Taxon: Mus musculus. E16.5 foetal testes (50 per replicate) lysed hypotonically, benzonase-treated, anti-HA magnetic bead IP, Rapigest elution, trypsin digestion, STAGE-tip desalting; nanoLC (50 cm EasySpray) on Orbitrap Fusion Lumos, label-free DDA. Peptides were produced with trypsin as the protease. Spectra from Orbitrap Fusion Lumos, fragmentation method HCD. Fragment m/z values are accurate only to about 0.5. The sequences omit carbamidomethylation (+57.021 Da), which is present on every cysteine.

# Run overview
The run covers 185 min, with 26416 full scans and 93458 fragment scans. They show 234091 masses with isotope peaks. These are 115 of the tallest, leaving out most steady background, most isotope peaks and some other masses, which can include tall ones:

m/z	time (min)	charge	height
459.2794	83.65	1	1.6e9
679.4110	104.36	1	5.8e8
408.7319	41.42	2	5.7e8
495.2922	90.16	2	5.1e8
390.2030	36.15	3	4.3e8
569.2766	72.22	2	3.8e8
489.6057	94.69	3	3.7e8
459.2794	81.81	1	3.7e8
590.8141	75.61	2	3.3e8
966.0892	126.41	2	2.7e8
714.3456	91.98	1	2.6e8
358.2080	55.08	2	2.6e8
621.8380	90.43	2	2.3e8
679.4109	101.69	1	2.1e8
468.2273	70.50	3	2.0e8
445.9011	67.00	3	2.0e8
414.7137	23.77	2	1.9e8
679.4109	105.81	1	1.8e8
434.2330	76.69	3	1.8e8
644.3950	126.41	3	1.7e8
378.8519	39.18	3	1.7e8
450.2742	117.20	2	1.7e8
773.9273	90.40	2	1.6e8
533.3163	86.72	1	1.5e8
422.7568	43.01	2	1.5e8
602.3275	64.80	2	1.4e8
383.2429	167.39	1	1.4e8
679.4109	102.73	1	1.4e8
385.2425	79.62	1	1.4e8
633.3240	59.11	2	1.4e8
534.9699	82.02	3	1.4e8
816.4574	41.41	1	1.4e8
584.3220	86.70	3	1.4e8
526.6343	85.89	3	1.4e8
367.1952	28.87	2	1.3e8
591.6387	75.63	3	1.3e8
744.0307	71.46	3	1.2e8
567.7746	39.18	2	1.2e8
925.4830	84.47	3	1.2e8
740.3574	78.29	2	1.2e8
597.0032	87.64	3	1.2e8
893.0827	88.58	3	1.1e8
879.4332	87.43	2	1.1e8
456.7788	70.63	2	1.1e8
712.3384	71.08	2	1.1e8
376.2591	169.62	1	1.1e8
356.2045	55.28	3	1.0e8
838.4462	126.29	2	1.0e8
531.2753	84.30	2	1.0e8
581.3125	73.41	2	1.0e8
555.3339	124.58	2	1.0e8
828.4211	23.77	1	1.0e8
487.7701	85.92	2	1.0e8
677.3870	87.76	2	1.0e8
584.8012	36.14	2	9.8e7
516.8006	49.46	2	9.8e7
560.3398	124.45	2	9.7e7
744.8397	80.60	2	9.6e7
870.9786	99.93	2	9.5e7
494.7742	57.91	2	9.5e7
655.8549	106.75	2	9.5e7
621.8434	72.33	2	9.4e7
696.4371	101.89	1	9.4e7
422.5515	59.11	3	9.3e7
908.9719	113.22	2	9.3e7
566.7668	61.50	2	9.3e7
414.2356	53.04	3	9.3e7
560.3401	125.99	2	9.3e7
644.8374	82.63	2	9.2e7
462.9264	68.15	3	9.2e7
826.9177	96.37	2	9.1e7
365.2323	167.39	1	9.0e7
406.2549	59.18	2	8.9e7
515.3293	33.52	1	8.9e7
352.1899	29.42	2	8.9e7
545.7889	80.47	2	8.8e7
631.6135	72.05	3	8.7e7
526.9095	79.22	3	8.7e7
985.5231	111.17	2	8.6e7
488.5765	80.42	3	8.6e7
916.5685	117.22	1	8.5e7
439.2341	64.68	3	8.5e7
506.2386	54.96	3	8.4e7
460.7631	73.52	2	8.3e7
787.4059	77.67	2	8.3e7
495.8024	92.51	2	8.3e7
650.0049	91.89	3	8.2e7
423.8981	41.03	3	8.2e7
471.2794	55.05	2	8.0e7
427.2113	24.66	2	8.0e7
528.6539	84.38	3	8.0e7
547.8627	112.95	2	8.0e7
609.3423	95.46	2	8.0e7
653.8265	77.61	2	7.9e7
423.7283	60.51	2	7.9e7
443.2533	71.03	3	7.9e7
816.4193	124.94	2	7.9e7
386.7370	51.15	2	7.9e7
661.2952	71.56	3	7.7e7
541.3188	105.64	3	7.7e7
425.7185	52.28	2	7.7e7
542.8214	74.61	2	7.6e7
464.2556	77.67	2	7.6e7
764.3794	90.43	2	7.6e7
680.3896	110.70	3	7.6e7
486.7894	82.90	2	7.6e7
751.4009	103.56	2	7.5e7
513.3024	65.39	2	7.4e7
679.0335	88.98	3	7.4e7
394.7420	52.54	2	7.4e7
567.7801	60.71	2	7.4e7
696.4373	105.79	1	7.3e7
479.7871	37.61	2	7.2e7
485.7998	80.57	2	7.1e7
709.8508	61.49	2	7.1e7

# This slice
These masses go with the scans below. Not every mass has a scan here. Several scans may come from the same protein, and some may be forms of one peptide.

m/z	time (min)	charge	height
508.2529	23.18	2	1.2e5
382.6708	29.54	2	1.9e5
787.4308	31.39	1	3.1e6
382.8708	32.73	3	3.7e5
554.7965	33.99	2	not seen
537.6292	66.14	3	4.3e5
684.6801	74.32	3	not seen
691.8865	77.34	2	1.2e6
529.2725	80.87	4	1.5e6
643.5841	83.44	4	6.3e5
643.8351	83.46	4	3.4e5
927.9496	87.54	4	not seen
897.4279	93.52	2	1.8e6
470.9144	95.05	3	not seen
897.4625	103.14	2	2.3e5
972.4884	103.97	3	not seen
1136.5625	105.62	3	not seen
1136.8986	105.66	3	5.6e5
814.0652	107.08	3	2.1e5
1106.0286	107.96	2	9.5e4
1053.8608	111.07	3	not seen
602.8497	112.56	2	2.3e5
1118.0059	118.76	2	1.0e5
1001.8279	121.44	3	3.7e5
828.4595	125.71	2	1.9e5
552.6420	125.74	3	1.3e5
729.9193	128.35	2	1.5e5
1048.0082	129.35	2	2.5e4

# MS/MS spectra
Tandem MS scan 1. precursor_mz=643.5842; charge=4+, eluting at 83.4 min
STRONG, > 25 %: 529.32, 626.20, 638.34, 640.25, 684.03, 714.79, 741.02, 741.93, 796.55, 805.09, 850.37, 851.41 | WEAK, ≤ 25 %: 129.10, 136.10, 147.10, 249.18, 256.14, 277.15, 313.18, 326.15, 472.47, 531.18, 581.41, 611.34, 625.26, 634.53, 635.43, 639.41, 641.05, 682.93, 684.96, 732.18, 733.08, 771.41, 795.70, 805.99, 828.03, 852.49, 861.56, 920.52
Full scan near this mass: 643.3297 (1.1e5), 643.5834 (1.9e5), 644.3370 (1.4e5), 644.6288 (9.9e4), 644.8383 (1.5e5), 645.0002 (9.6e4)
Ion assignments:
- y10(2+), 640.25
- y11(2+), 684.03
- y12(2+), 741.02
- y13(2+), 805.09
- y14(2+), 861.56
- b3, 313.18
- b6, 638.34
- b8, 850.37
- b8 iso1, 851.41
Potential peptides:
  KALPIDPDIQNSSEENRLFTQR (prob. 0.90)

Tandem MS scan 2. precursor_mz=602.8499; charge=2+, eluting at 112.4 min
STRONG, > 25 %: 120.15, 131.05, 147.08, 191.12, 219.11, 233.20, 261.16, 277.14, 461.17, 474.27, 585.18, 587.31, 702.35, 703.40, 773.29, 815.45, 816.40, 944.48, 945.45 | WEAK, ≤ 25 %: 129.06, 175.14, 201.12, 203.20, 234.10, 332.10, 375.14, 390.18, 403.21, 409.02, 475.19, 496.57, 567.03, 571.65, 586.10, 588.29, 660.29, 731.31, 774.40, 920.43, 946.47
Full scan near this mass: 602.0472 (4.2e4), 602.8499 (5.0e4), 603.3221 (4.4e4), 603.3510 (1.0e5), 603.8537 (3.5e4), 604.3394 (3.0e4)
Ion assignments:
- y1, 175.14
- y3, 375.14
- y4, 474.27
- y5, 587.31
- y6, 702.35
- y7, 815.45
- y8, 944.48
- b2, 261.16
- b3, 390.18
- b6, 731.31
- a2, 233.20
- immonium F, 120.15
- y6 iso1, 703.40
- y8 iso1, 945.45
Potential peptides:
  IFELDLVTVR (prob. 0.99)

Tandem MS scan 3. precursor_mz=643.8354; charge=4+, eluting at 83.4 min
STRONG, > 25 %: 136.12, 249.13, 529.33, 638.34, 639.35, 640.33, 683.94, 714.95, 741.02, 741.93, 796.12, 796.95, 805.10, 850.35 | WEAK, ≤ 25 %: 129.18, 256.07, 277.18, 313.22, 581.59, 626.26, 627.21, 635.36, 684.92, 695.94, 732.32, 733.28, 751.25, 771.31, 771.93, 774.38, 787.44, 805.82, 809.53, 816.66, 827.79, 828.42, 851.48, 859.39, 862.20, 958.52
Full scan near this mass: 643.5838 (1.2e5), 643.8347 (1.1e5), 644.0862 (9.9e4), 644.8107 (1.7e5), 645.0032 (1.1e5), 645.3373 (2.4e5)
Ion assignments:
- y10(2+), 640.33
- y12(2+), 741.02
- y13(2+), 805.10
- b3, 313.22
- b6, 638.34
- b8, 850.35
- y13-H2O(2+), 796.12
- y16-H2O(2+), 958.52
- y11(2+) or y17(3+), 683.94
- b8 iso1, 851.48
Potential peptides:
  KALPIDPDIQNSSEENRLFTQR via the M+1 peak (prob. 0.90)

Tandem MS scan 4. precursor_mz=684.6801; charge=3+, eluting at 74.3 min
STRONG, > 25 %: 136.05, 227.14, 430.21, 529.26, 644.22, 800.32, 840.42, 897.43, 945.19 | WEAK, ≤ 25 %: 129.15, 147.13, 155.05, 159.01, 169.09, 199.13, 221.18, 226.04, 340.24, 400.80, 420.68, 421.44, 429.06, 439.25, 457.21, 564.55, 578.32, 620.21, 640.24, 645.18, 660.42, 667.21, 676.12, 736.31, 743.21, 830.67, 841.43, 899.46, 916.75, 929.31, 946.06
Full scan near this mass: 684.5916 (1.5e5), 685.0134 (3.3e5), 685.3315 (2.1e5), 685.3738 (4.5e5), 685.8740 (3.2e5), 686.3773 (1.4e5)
Ion assignments:
- y4, 430.21
- y5, 529.26
- y6, 644.22
- y8, 840.42
- y8(2+), 420.68
- y9, 897.43
- y14(2+), 640.24
- y18(2+), 830.67
- y20(2+), 916.75
- y21(2+), 945.19
- b2, 221.18
- b6, 620.21
- b13(2+), 578.32
- immonium Y, 136.05
- y8 iso1, 841.43
Potential peptides:
  YGGDARPGPGGGLGPVDVPSAR (prob. 0.99)

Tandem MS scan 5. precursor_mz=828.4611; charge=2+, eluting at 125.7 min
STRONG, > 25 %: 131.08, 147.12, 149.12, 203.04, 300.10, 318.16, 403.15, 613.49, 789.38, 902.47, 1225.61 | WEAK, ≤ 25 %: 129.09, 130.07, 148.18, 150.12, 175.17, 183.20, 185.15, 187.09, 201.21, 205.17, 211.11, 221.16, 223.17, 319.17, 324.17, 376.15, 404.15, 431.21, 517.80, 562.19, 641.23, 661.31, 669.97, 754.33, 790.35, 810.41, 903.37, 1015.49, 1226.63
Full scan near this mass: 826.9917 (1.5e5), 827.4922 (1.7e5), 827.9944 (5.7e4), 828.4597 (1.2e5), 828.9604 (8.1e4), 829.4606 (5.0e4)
Ion assignments:
- y3, 376.15
- y4, 562.19
- y5, 661.31
- y6, 789.38
- y7, 902.47
- y8, 1015.49
- y10, 1225.61
- y10(2+), 613.49
- y11(2+), 669.97
- b2, 203.04
- b3, 318.16
- b4, 431.21
- b6, 641.23
- b7, 754.33
- b2-H2O, 185.15
- b3-H2O, 300.10
- a4, 403.15
- y1 or a2, 175.17
- y6 iso1, 790.35
- y7 iso1, 903.37
- y10 iso1, 1226.63
Potential peptides:
  TTDIPIIIQVWNSR (prob. 0.99)

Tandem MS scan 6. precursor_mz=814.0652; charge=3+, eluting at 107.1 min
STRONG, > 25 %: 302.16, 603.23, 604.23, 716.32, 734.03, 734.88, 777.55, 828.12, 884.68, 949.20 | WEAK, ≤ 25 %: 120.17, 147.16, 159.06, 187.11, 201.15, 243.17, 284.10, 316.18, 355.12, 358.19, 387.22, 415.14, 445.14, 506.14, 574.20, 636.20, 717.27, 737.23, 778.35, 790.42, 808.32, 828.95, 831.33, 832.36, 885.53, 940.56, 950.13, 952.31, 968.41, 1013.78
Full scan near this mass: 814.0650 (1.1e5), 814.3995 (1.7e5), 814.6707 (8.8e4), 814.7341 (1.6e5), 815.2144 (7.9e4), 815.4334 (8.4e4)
Ion assignments:
- y4, 506.14
- y5, 603.23
- y6, 716.32
- y7, 831.33
- y8, 968.41
- y12(2+), 734.03
- y13(2+), 777.55
- y14(2+), 828.12
- y15(2+), 884.68
- y16(2+), 949.20
- y17(2+), 1013.78
- b2, 187.11
- b4, 415.14
- b13(2+), 737.23
- b3-H2O, 284.10
- a2, 159.06
- b3 or y5(2+), 302.16
- parent-H2O(3+), 808.32
- y5 iso1, 604.23
- y6 iso1, 717.27
- y7 iso1, 832.36
Potential peptides:
  VSDIEELTSPQCLHDLPPFSR (prob. 0.99)

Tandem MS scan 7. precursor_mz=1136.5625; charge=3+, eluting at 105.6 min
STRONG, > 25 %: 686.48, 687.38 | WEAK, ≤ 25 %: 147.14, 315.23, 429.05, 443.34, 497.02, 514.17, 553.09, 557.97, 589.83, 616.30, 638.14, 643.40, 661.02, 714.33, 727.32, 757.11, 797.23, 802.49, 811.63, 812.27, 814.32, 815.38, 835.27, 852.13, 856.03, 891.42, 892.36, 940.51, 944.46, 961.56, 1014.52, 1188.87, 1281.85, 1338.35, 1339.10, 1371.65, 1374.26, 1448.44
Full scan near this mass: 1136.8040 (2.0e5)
Ion assignments:
- y6, 727.32
- y7, 814.32
- y9, 1014.52
- y11(2+), 638.14
- y12, 1371.65
- y12(2+), 686.48
- y23(2+), 1281.85
- y24(2+), 1338.35
- y25(2+), 1374.26
- b6, 514.17
- b8-H2O, 714.33
- y22(2+) or b23-H2O(2+), 1188.87
- y7 iso1, 815.38
Potential peptides:
  AAGEGQFANWPQGN[+0.9840]RLPGALPPYAESPPCVVR (prob. 0.30)
  AAGEGQFANWPQ[+0.9840]GNRLPGALPPYAESPPCVVR (prob. 0.05)
The fragments leave the site open.

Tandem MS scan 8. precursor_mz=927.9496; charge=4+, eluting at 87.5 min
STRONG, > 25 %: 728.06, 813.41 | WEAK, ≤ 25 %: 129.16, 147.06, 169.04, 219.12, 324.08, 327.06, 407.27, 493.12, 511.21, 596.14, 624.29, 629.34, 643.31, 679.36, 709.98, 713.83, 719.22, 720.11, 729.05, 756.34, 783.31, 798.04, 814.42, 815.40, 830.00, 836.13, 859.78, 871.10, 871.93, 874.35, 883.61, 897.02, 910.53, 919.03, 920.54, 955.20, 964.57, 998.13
Ion assignments:
- y5, 629.34
- y7, 813.41
- y7(2+), 407.27
- y12(2+), 679.36
- y13(2+), 728.06
- b3, 324.08
- b7, 756.34
- b16(2+), 871.10
- b17(2+), 920.54
- y4-NH3, 511.21
- b2-H2O, 169.04
- y7 iso1, 814.42
Potential peptides:
  VSHMGEDLENKGQPAFVSLSQPPCSSLPSTQQPR (prob. 0.90)

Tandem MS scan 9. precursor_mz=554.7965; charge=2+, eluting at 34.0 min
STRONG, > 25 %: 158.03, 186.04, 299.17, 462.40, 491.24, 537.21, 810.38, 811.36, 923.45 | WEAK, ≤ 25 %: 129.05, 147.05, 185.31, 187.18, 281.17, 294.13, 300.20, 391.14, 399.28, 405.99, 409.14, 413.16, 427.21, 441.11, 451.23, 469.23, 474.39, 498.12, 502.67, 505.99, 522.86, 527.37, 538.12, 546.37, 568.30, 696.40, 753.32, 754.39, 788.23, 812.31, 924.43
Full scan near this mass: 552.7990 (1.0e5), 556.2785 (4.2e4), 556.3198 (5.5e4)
Ion assignments:
- y1, 147.05
- y4, 469.23
- y5, 568.30
- y7, 696.40
- y8, 753.32
- y9, 810.38
- y10, 923.45
- y10(2+), 462.40
- b2, 186.04
- b3, 299.17
- b5, 413.16
- y1-H2O, 129.05
- y4-H2O, 451.23
- b3-H2O, 281.17
- a2, 158.03
- y9 iso1, 811.36
Potential peptides:
  NALGGGAVGHQK (prob. 0.99)

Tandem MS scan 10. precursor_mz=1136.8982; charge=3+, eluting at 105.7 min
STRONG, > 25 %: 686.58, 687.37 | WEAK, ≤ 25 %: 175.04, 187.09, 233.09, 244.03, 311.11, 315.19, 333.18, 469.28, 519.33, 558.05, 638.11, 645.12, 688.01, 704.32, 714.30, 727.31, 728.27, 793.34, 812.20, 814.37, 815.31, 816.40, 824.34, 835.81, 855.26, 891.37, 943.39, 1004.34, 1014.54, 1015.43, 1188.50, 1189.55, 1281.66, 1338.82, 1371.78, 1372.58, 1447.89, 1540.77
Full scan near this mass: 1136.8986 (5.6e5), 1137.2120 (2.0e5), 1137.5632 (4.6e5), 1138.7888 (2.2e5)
Ion assignments:
- y1, 175.04
- y3(2+), 187.09
- y6, 727.31
- y7, 814.37
- y8, 943.39
- y9, 1014.54
- y11(2+), 638.11
- y12(2+), 686.58
- y23(2+), 1281.66
- y24(2+), 1338.82
- y26(2+), 1447.89
- b15(2+), 793.34
- b4-H2O, 311.11
- b8-H2O, 714.30
- a8, 704.32
- y22(2+) or b23-H2O(2+), 1188.50
- y6 iso1, 728.27
- y7 iso1, 815.31
Potential peptides:
  AAGEGQFANWPQGN[+0.9840]RLPGALPPYAESPPCVVR via the M+1 peak (prob. 0.40)
  AAGEGQFANWPQGNRLPGALPPYAESPPCVVR via the M+2 peak (prob. 0.35)
  AAGEGQFANWPQ[+0.9840]GNRLPGALPPYAESPPCVVR via the M+1 peak (prob. 0.10)
The 1 Da shift has two readings: isotope or deamidation.

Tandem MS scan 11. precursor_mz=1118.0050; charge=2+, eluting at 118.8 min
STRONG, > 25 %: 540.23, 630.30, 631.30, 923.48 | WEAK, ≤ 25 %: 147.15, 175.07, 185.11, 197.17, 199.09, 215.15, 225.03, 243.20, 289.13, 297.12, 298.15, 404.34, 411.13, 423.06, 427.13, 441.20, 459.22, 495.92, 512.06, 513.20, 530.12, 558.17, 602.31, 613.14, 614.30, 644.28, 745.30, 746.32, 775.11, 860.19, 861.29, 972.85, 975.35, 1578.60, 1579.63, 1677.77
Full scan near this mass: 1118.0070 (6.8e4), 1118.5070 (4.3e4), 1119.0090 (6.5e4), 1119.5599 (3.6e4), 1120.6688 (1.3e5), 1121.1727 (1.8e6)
Ion assignments:
- y1, 175.07
- y2, 289.13
- y5, 630.30
- y6, 745.30
- y7, 860.19
- y8, 975.35
- y13, 1578.60
- y14, 1677.77
- b2, 243.20
- b4, 459.22
- b5, 558.17
- y16-H2O(2+), 923.48
- b2-H2O, 225.03
- b4-H2O, 441.20
- b5-H2O, 540.23
- a2, 215.15
- a5, 530.12
- y5 iso1, 631.30
- y6 iso1, 746.32
- y13 iso1, 1579.63
Potential peptides:
  ELESVVGCWTVDDDPLMNR (prob. 0.99)

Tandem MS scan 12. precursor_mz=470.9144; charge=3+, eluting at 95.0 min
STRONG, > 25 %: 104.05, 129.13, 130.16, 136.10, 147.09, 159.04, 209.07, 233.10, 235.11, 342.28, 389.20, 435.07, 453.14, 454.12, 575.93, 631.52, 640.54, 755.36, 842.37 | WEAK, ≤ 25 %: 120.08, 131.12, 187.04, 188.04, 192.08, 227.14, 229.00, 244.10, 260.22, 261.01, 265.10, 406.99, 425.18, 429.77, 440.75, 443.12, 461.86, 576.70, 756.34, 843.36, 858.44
Ion assignments:
- y1, 147.09
- y2, 260.22
- y7, 858.44
- y7(2+), 429.77
- y9(2+), 575.93
- y10(2+), 640.54
- y1-H2O, 129.13
- a2, 233.10
- immonium M, 104.05
- immonium Y, 136.10
Potential peptides:
  MEYETLRDLLK (prob. 0.99)

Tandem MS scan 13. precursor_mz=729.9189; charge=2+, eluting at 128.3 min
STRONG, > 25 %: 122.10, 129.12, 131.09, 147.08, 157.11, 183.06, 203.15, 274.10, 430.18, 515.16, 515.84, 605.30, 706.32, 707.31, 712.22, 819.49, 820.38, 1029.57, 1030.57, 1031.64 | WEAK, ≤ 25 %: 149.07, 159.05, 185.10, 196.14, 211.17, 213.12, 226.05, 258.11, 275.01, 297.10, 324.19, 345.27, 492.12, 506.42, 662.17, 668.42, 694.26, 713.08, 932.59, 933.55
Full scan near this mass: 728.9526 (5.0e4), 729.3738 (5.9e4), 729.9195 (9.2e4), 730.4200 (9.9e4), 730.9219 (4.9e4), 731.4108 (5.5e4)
Ion assignments:
- y3, 345.27
- y4, 492.12
- y5, 605.30
- y6, 706.32
- y7, 819.49
- y8, 932.59
- y9, 1029.57
- y9(2+), 515.16
- b3, 258.11
- b5, 430.18
- y9-H2O(2+), 506.42
- b4-H2O, 297.10
- a2, 129.12
- b2 or y1-H2O, 157.11
- y6 iso1, 707.31
- y8 iso1, 933.55
- y9 iso1, 1030.57
Potential peptides:
  GVTGDPLLTLFVAR (prob. 0.99)

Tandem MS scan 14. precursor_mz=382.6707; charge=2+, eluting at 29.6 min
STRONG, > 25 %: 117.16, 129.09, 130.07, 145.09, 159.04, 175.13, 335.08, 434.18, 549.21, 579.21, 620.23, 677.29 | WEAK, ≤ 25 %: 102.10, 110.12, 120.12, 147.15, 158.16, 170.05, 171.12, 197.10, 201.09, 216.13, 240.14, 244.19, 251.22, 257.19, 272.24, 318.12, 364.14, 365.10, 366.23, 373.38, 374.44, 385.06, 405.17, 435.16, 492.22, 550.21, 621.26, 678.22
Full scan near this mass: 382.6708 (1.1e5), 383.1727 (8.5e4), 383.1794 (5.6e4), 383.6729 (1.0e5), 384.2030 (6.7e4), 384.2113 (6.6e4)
Ion assignments:
- y1, 175.13
- y2, 335.08
- y3, 434.18
- y4, 549.21
- y5, 620.23
- y6, 677.29
- b2, 145.09
- b3, 216.13
- y2-NH3, 318.12
- a2, 117.16
- y3 iso1, 435.16
- y4 iso1, 550.21
- y5 iso1, 621.26
- y6 iso1, 678.22
Potential peptides:
  SGADVCR (prob. 0.99)

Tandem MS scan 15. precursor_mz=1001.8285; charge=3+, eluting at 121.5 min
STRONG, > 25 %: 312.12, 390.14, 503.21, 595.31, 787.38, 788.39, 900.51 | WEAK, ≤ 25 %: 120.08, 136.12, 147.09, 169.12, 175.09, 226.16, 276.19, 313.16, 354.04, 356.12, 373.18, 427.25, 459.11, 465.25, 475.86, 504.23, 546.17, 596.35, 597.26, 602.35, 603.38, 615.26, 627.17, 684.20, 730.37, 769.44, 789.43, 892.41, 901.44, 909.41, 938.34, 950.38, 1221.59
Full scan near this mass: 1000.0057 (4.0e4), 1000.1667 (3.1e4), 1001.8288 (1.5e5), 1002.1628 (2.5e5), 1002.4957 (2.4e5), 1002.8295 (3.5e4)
Ion assignments:
- y1, 175.09
- y2, 276.19
- y3, 390.14
- y4, 503.21
- y5, 602.35
- y6, 730.37
- y7, 787.38
- y8, 900.51
- y16(2+), 892.41
- b6, 595.31
- b9, 950.38
- b9(2+), 475.86
- b12, 1221.59
- y3-NH3, 373.18
- y7-H2O, 769.44
- immonium F, 120.08
- immonium Y, 136.12
- y4 iso1, 504.23
- b6 iso1, 596.35
- y5 iso1, 603.38
- y7 iso1, 788.39
- y8 iso1, 901.44
Potential peptides:
  IQAGPQPEEAAEPVDFSSSYLGQVLNTR (prob. 0.90)

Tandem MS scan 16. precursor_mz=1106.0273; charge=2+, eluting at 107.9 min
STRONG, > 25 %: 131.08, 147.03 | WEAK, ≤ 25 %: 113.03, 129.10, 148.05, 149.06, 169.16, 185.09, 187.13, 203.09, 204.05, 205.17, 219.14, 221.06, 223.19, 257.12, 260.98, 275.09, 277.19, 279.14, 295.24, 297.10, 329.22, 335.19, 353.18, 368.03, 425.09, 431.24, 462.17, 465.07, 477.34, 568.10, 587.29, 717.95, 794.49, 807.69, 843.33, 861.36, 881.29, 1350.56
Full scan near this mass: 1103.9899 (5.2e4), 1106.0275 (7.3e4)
Ion assignments:
- y4, 462.17
- y7, 794.49
- y8, 881.29
- y13, 1350.56
- b4, 329.22
- b8, 861.36
- b6-H2O, 587.29
- b8-H2O, 843.33
Potential peptides:
  GSLAFEQQPAVSDSFANVMGR (prob. 0.90)

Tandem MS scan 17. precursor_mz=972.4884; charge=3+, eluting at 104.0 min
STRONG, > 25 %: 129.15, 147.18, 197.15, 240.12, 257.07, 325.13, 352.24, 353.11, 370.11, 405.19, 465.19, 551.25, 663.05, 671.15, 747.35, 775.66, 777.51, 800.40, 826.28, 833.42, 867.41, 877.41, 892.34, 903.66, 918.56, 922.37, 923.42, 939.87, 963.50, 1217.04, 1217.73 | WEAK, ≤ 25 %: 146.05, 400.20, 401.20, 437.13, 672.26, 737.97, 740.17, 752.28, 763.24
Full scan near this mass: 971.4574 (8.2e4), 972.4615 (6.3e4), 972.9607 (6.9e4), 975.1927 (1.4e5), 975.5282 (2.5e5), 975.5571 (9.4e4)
Ion assignments:
- y1, 147.18
- y5, 551.25
- y15(2+), 903.66
- y21(2+), 1217.04
- b2, 257.07
- b3, 370.11
- b3-H2O, 352.24
- b4-H2O, 465.19
- y1-H2O or b2(2+), 129.15
Potential peptides:
  QQLLPTFPALHQSLPQNQCYMATTK (prob. 0.90)

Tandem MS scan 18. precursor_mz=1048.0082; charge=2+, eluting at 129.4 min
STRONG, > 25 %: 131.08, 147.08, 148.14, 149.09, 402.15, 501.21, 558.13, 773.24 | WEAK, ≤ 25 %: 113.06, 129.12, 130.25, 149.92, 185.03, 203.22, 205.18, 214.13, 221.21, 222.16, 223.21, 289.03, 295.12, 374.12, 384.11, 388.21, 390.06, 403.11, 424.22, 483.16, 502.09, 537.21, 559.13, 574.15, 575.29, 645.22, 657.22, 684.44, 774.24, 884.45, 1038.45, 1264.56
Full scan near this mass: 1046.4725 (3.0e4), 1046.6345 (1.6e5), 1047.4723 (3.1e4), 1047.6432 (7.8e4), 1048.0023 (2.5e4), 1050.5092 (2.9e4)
Ion assignments:
- y1, 147.08
- y4, 388.21
- y5, 574.15
- y6, 645.22
- y9, 884.45
- y11, 1038.45
- y13, 1264.56
- b2, 289.03
- b3, 402.15
- b4, 501.21
- b5, 558.13
- b6, 657.22
- y1-H2O, 129.12
- b3-H2O, 384.11
- b4-H2O, 483.16
- a3, 374.12
- b3 iso1, 403.11
- b4 iso1, 502.09
- b5 iso1, 559.13
Potential peptides:
  [+42.0106]-MDLVGVSSPEPGPAAAWGPSK (prob. 0.99)

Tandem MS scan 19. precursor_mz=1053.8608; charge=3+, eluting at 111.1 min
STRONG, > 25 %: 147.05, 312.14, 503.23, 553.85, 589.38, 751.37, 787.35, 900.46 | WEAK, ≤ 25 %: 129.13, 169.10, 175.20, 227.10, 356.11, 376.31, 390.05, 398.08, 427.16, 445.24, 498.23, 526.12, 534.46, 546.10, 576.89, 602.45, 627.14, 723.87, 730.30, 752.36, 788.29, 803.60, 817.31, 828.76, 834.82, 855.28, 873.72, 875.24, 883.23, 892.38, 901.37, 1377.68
Against scan 15, the neutral mass is about 156.10 Da heavier. Recurring here: scan 15's y1, y3, y4, y5, y6, y7, y8 and y16(2+). Moved by the same mass, divided by the ion's charge: that scan's b6 to 751.37 (b7 here), b9(2+) to 553.85 (b10(2+) here), b12 to 1377.68 (b13 here).
Ion assignments:
- y1, 175.20
- y3, 390.05
- y4, 503.23
- y5, 602.45
- y6, 730.30
- y7, 787.35
- y8, 900.46
- y16(2+), 892.38
- b3, 398.08
- b5, 526.12
- b6(2+), 312.14
- b7, 751.37
- b7(2+), 376.31
- b10(2+), 553.85
- b11(2+), 589.38
- b13, 1377.68
- a5, 498.23
- y15-NH3(2+) or y15-H2O(2+), 834.82
- b7 iso1, 752.36
- y7 iso1, 788.29
- y8 iso1, 901.37
Potential peptides:
  RIQAGPQPEEAAEPVDFSSSYLGQVLNTR (prob. 0.99)

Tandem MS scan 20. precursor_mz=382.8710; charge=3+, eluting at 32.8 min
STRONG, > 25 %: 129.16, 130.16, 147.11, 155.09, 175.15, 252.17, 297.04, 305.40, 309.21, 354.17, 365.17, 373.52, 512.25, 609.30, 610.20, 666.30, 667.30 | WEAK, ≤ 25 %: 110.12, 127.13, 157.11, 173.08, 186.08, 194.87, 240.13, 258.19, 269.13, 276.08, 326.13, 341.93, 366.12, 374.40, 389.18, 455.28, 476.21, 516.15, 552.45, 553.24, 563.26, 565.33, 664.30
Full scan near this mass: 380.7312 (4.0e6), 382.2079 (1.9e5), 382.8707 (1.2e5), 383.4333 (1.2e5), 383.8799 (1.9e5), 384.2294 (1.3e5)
Ion assignments:
- y1, 147.11
- y2, 276.08
- y3, 389.18
- y4, 476.21
- y5, 563.26
- y6, 664.30
- b3, 354.17
- y2-H2O, 258.19
- b2-NH3, 240.13
- a3, 326.13
- b2(2+) or y1-H2O, 129.16
Potential peptides:
  QKPETSSLEK (prob. 0.99)

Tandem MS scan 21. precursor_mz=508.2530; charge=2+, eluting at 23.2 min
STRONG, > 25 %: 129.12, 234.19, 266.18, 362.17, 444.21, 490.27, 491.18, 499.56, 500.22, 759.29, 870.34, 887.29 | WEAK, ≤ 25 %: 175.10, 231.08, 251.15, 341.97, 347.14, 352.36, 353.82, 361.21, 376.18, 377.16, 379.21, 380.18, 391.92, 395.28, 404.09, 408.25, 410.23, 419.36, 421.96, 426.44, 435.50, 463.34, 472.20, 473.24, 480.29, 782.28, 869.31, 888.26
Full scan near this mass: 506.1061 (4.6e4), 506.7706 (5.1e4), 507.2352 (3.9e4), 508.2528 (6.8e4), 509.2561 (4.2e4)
Ion assignments:
- y2, 234.19
- y4, 376.18
- y7, 759.29
- y7(2+), 380.18
- y8, 887.29
- y8(2+), 444.21
- b7, 782.28
- b8, 869.31
- y1-H2O, 129.12
- parent-H2O(2+), 499.56
- parent-NH3(2+), 500.22
- y8 iso1, 888.26
Potential peptides:
  KQDMHAASK (prob. 0.99)

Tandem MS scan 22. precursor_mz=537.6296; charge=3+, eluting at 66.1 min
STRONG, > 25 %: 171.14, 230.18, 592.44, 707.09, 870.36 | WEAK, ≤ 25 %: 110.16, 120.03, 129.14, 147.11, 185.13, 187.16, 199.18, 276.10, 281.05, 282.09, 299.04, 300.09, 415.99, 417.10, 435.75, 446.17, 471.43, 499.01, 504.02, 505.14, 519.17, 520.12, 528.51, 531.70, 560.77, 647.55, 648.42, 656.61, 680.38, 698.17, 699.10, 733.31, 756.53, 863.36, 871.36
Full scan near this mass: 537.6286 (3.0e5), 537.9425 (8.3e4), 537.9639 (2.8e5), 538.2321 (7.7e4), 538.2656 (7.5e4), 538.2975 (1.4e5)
Ion assignments:
- y1, 147.11
- y2, 276.10
- y4, 446.17
- y7, 733.31
- y8, 870.36
- y8(2+), 435.75
- y11(2+), 592.44
- y12(2+), 656.61
- y13(2+), 707.09
- y14(2+), 756.53
- b2, 199.18
- y14-NH3(3+), 499.01
- a2, 171.14
- parent-H2O(3+), 531.70
- immonium H, 110.16
- y8 iso1, 871.36
Potential peptides:
  VVTQITVHSAEGLEK (prob. 0.99)

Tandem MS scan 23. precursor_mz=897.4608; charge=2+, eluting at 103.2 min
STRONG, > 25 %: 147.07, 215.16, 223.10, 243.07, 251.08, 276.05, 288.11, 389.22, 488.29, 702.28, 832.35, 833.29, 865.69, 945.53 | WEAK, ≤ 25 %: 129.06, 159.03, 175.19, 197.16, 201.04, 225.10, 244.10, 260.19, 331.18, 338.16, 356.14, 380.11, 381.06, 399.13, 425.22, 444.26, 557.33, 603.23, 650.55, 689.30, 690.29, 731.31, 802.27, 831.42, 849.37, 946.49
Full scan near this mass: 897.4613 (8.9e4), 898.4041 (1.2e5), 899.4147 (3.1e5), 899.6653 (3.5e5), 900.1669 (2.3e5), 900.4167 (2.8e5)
Ion assignments:
- y1, 147.07
- y2, 276.05
- y3, 389.22
- y4, 488.29
- y5, 603.23
- y6, 731.31
- y7, 832.35
- y8, 945.53
- b2, 243.07
- b3, 356.14
- b7, 849.37
- y1-H2O, 129.06
- b2-H2O, 225.10
- b3-H2O, 338.16
- b4-H2O, 425.22
- b7-H2O, 831.42
- a2, 215.16
- y7 iso1, 833.29
- y8 iso1, 946.49
Potential peptides:
  EILSDQYLTQDVLEK (prob. 0.99)

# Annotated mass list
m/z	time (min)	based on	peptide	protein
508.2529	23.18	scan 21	KQDMHAASK	Spice1
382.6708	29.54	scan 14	SGADVCR	Ncapg2
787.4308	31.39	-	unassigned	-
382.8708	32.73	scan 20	QKPETSSLEK	Spice1
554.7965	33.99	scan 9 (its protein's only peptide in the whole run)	NALGGGAVGHQK	Etv3 (rests on one peptide)
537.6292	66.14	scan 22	VVTQITVHSAEGLEK	Capn6
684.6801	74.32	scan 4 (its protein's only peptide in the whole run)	YGGDARPGPGGGLGPVDVPSAR	Slc30a5 (rests on one peptide)
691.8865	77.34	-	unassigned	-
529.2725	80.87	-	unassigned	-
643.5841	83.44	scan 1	KALPIDPDIQNSSEENRLFTQR	Spice1
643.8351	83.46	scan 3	KALPIDPDIQNSSEENRLFTQR via the M+1 peak	Spice1
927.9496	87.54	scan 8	VSHMGEDLENKGQPAFVSLSQPPCSSLPSTQQPR	Spice1
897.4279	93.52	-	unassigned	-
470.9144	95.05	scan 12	MEYETLRDLLK	Cenpf
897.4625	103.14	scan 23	EILSDQYLTQDVLEK	Spice1
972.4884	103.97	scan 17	QQLLPTFPALHQSLPQNQCYMATTK	Ehmt1
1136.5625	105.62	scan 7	AAGEGQFANWPQGN[+0.9840]RLPGALPPYAESPPCVVR (only a guess)	gag-pol, if the peptide is right
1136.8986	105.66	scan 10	AAGEGQFANWPQGN[+0.9840]RLPGALPPYAESPPCVVR via the M+1 peak (uncertain)	gag-pol
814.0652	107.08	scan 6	VSDIEELTSPQCLHDLPPFSR	Ncapg2
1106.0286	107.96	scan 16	GSLAFEQQPAVSDSFANVMGR	Cenpf
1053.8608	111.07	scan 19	RIQAGPQPEEAAEPVDFSSSYLGQVLNTR	Spice1
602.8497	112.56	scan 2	IFELDLVTVR	Cenpf
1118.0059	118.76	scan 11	ELESVVGCWTVDDDPLMNR	Capn6
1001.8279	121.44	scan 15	IQAGPQPEEAAEPVDFSSSYLGQVLNTR	Spice1
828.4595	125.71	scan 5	TTDIPIIIQVWNSR	Capn6
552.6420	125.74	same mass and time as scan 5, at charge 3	TTDIPIIIQVWNSR	Capn6
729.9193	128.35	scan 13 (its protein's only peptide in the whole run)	GVTGDPLLTLFVAR	Snrnp35 (rests on one peptide)
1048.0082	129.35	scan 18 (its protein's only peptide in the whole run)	[+42.0106]-MDLVGVSSPEPGPAAAWGPSK	Riok3 (rests on one peptide)

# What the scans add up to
- Scans 1, 3, 8, 15, 19, 20, 21 and 23: 7 peptides of Spindle and centriole-associated protein 1 (Spice1, Q8C804). These scans cover residues 79-88, 96-110, 262-290, 302-310, 586-607 and 610-643 of its 860 residues.
- Scans 2, 12 and 16: 3 peptides of LEK1 (Cenpf, Q155P7). These scans cover residues 750-760, 789-809 and 2200-2209 of its 2997 residues.
- Scans 5, 11 and 22: 3 peptides of Calpain-6 (Capn6, O35646). These scans cover residues 352-370, 516-530 and 573-586 of its 641 residues.
- Scans 6 and 14: 2 peptides of Condensin-2 complex subunit G2 (Ncapg2, Q6DFV1). These scans cover residues 179-185 and 1021-1041 of its 1138 residues.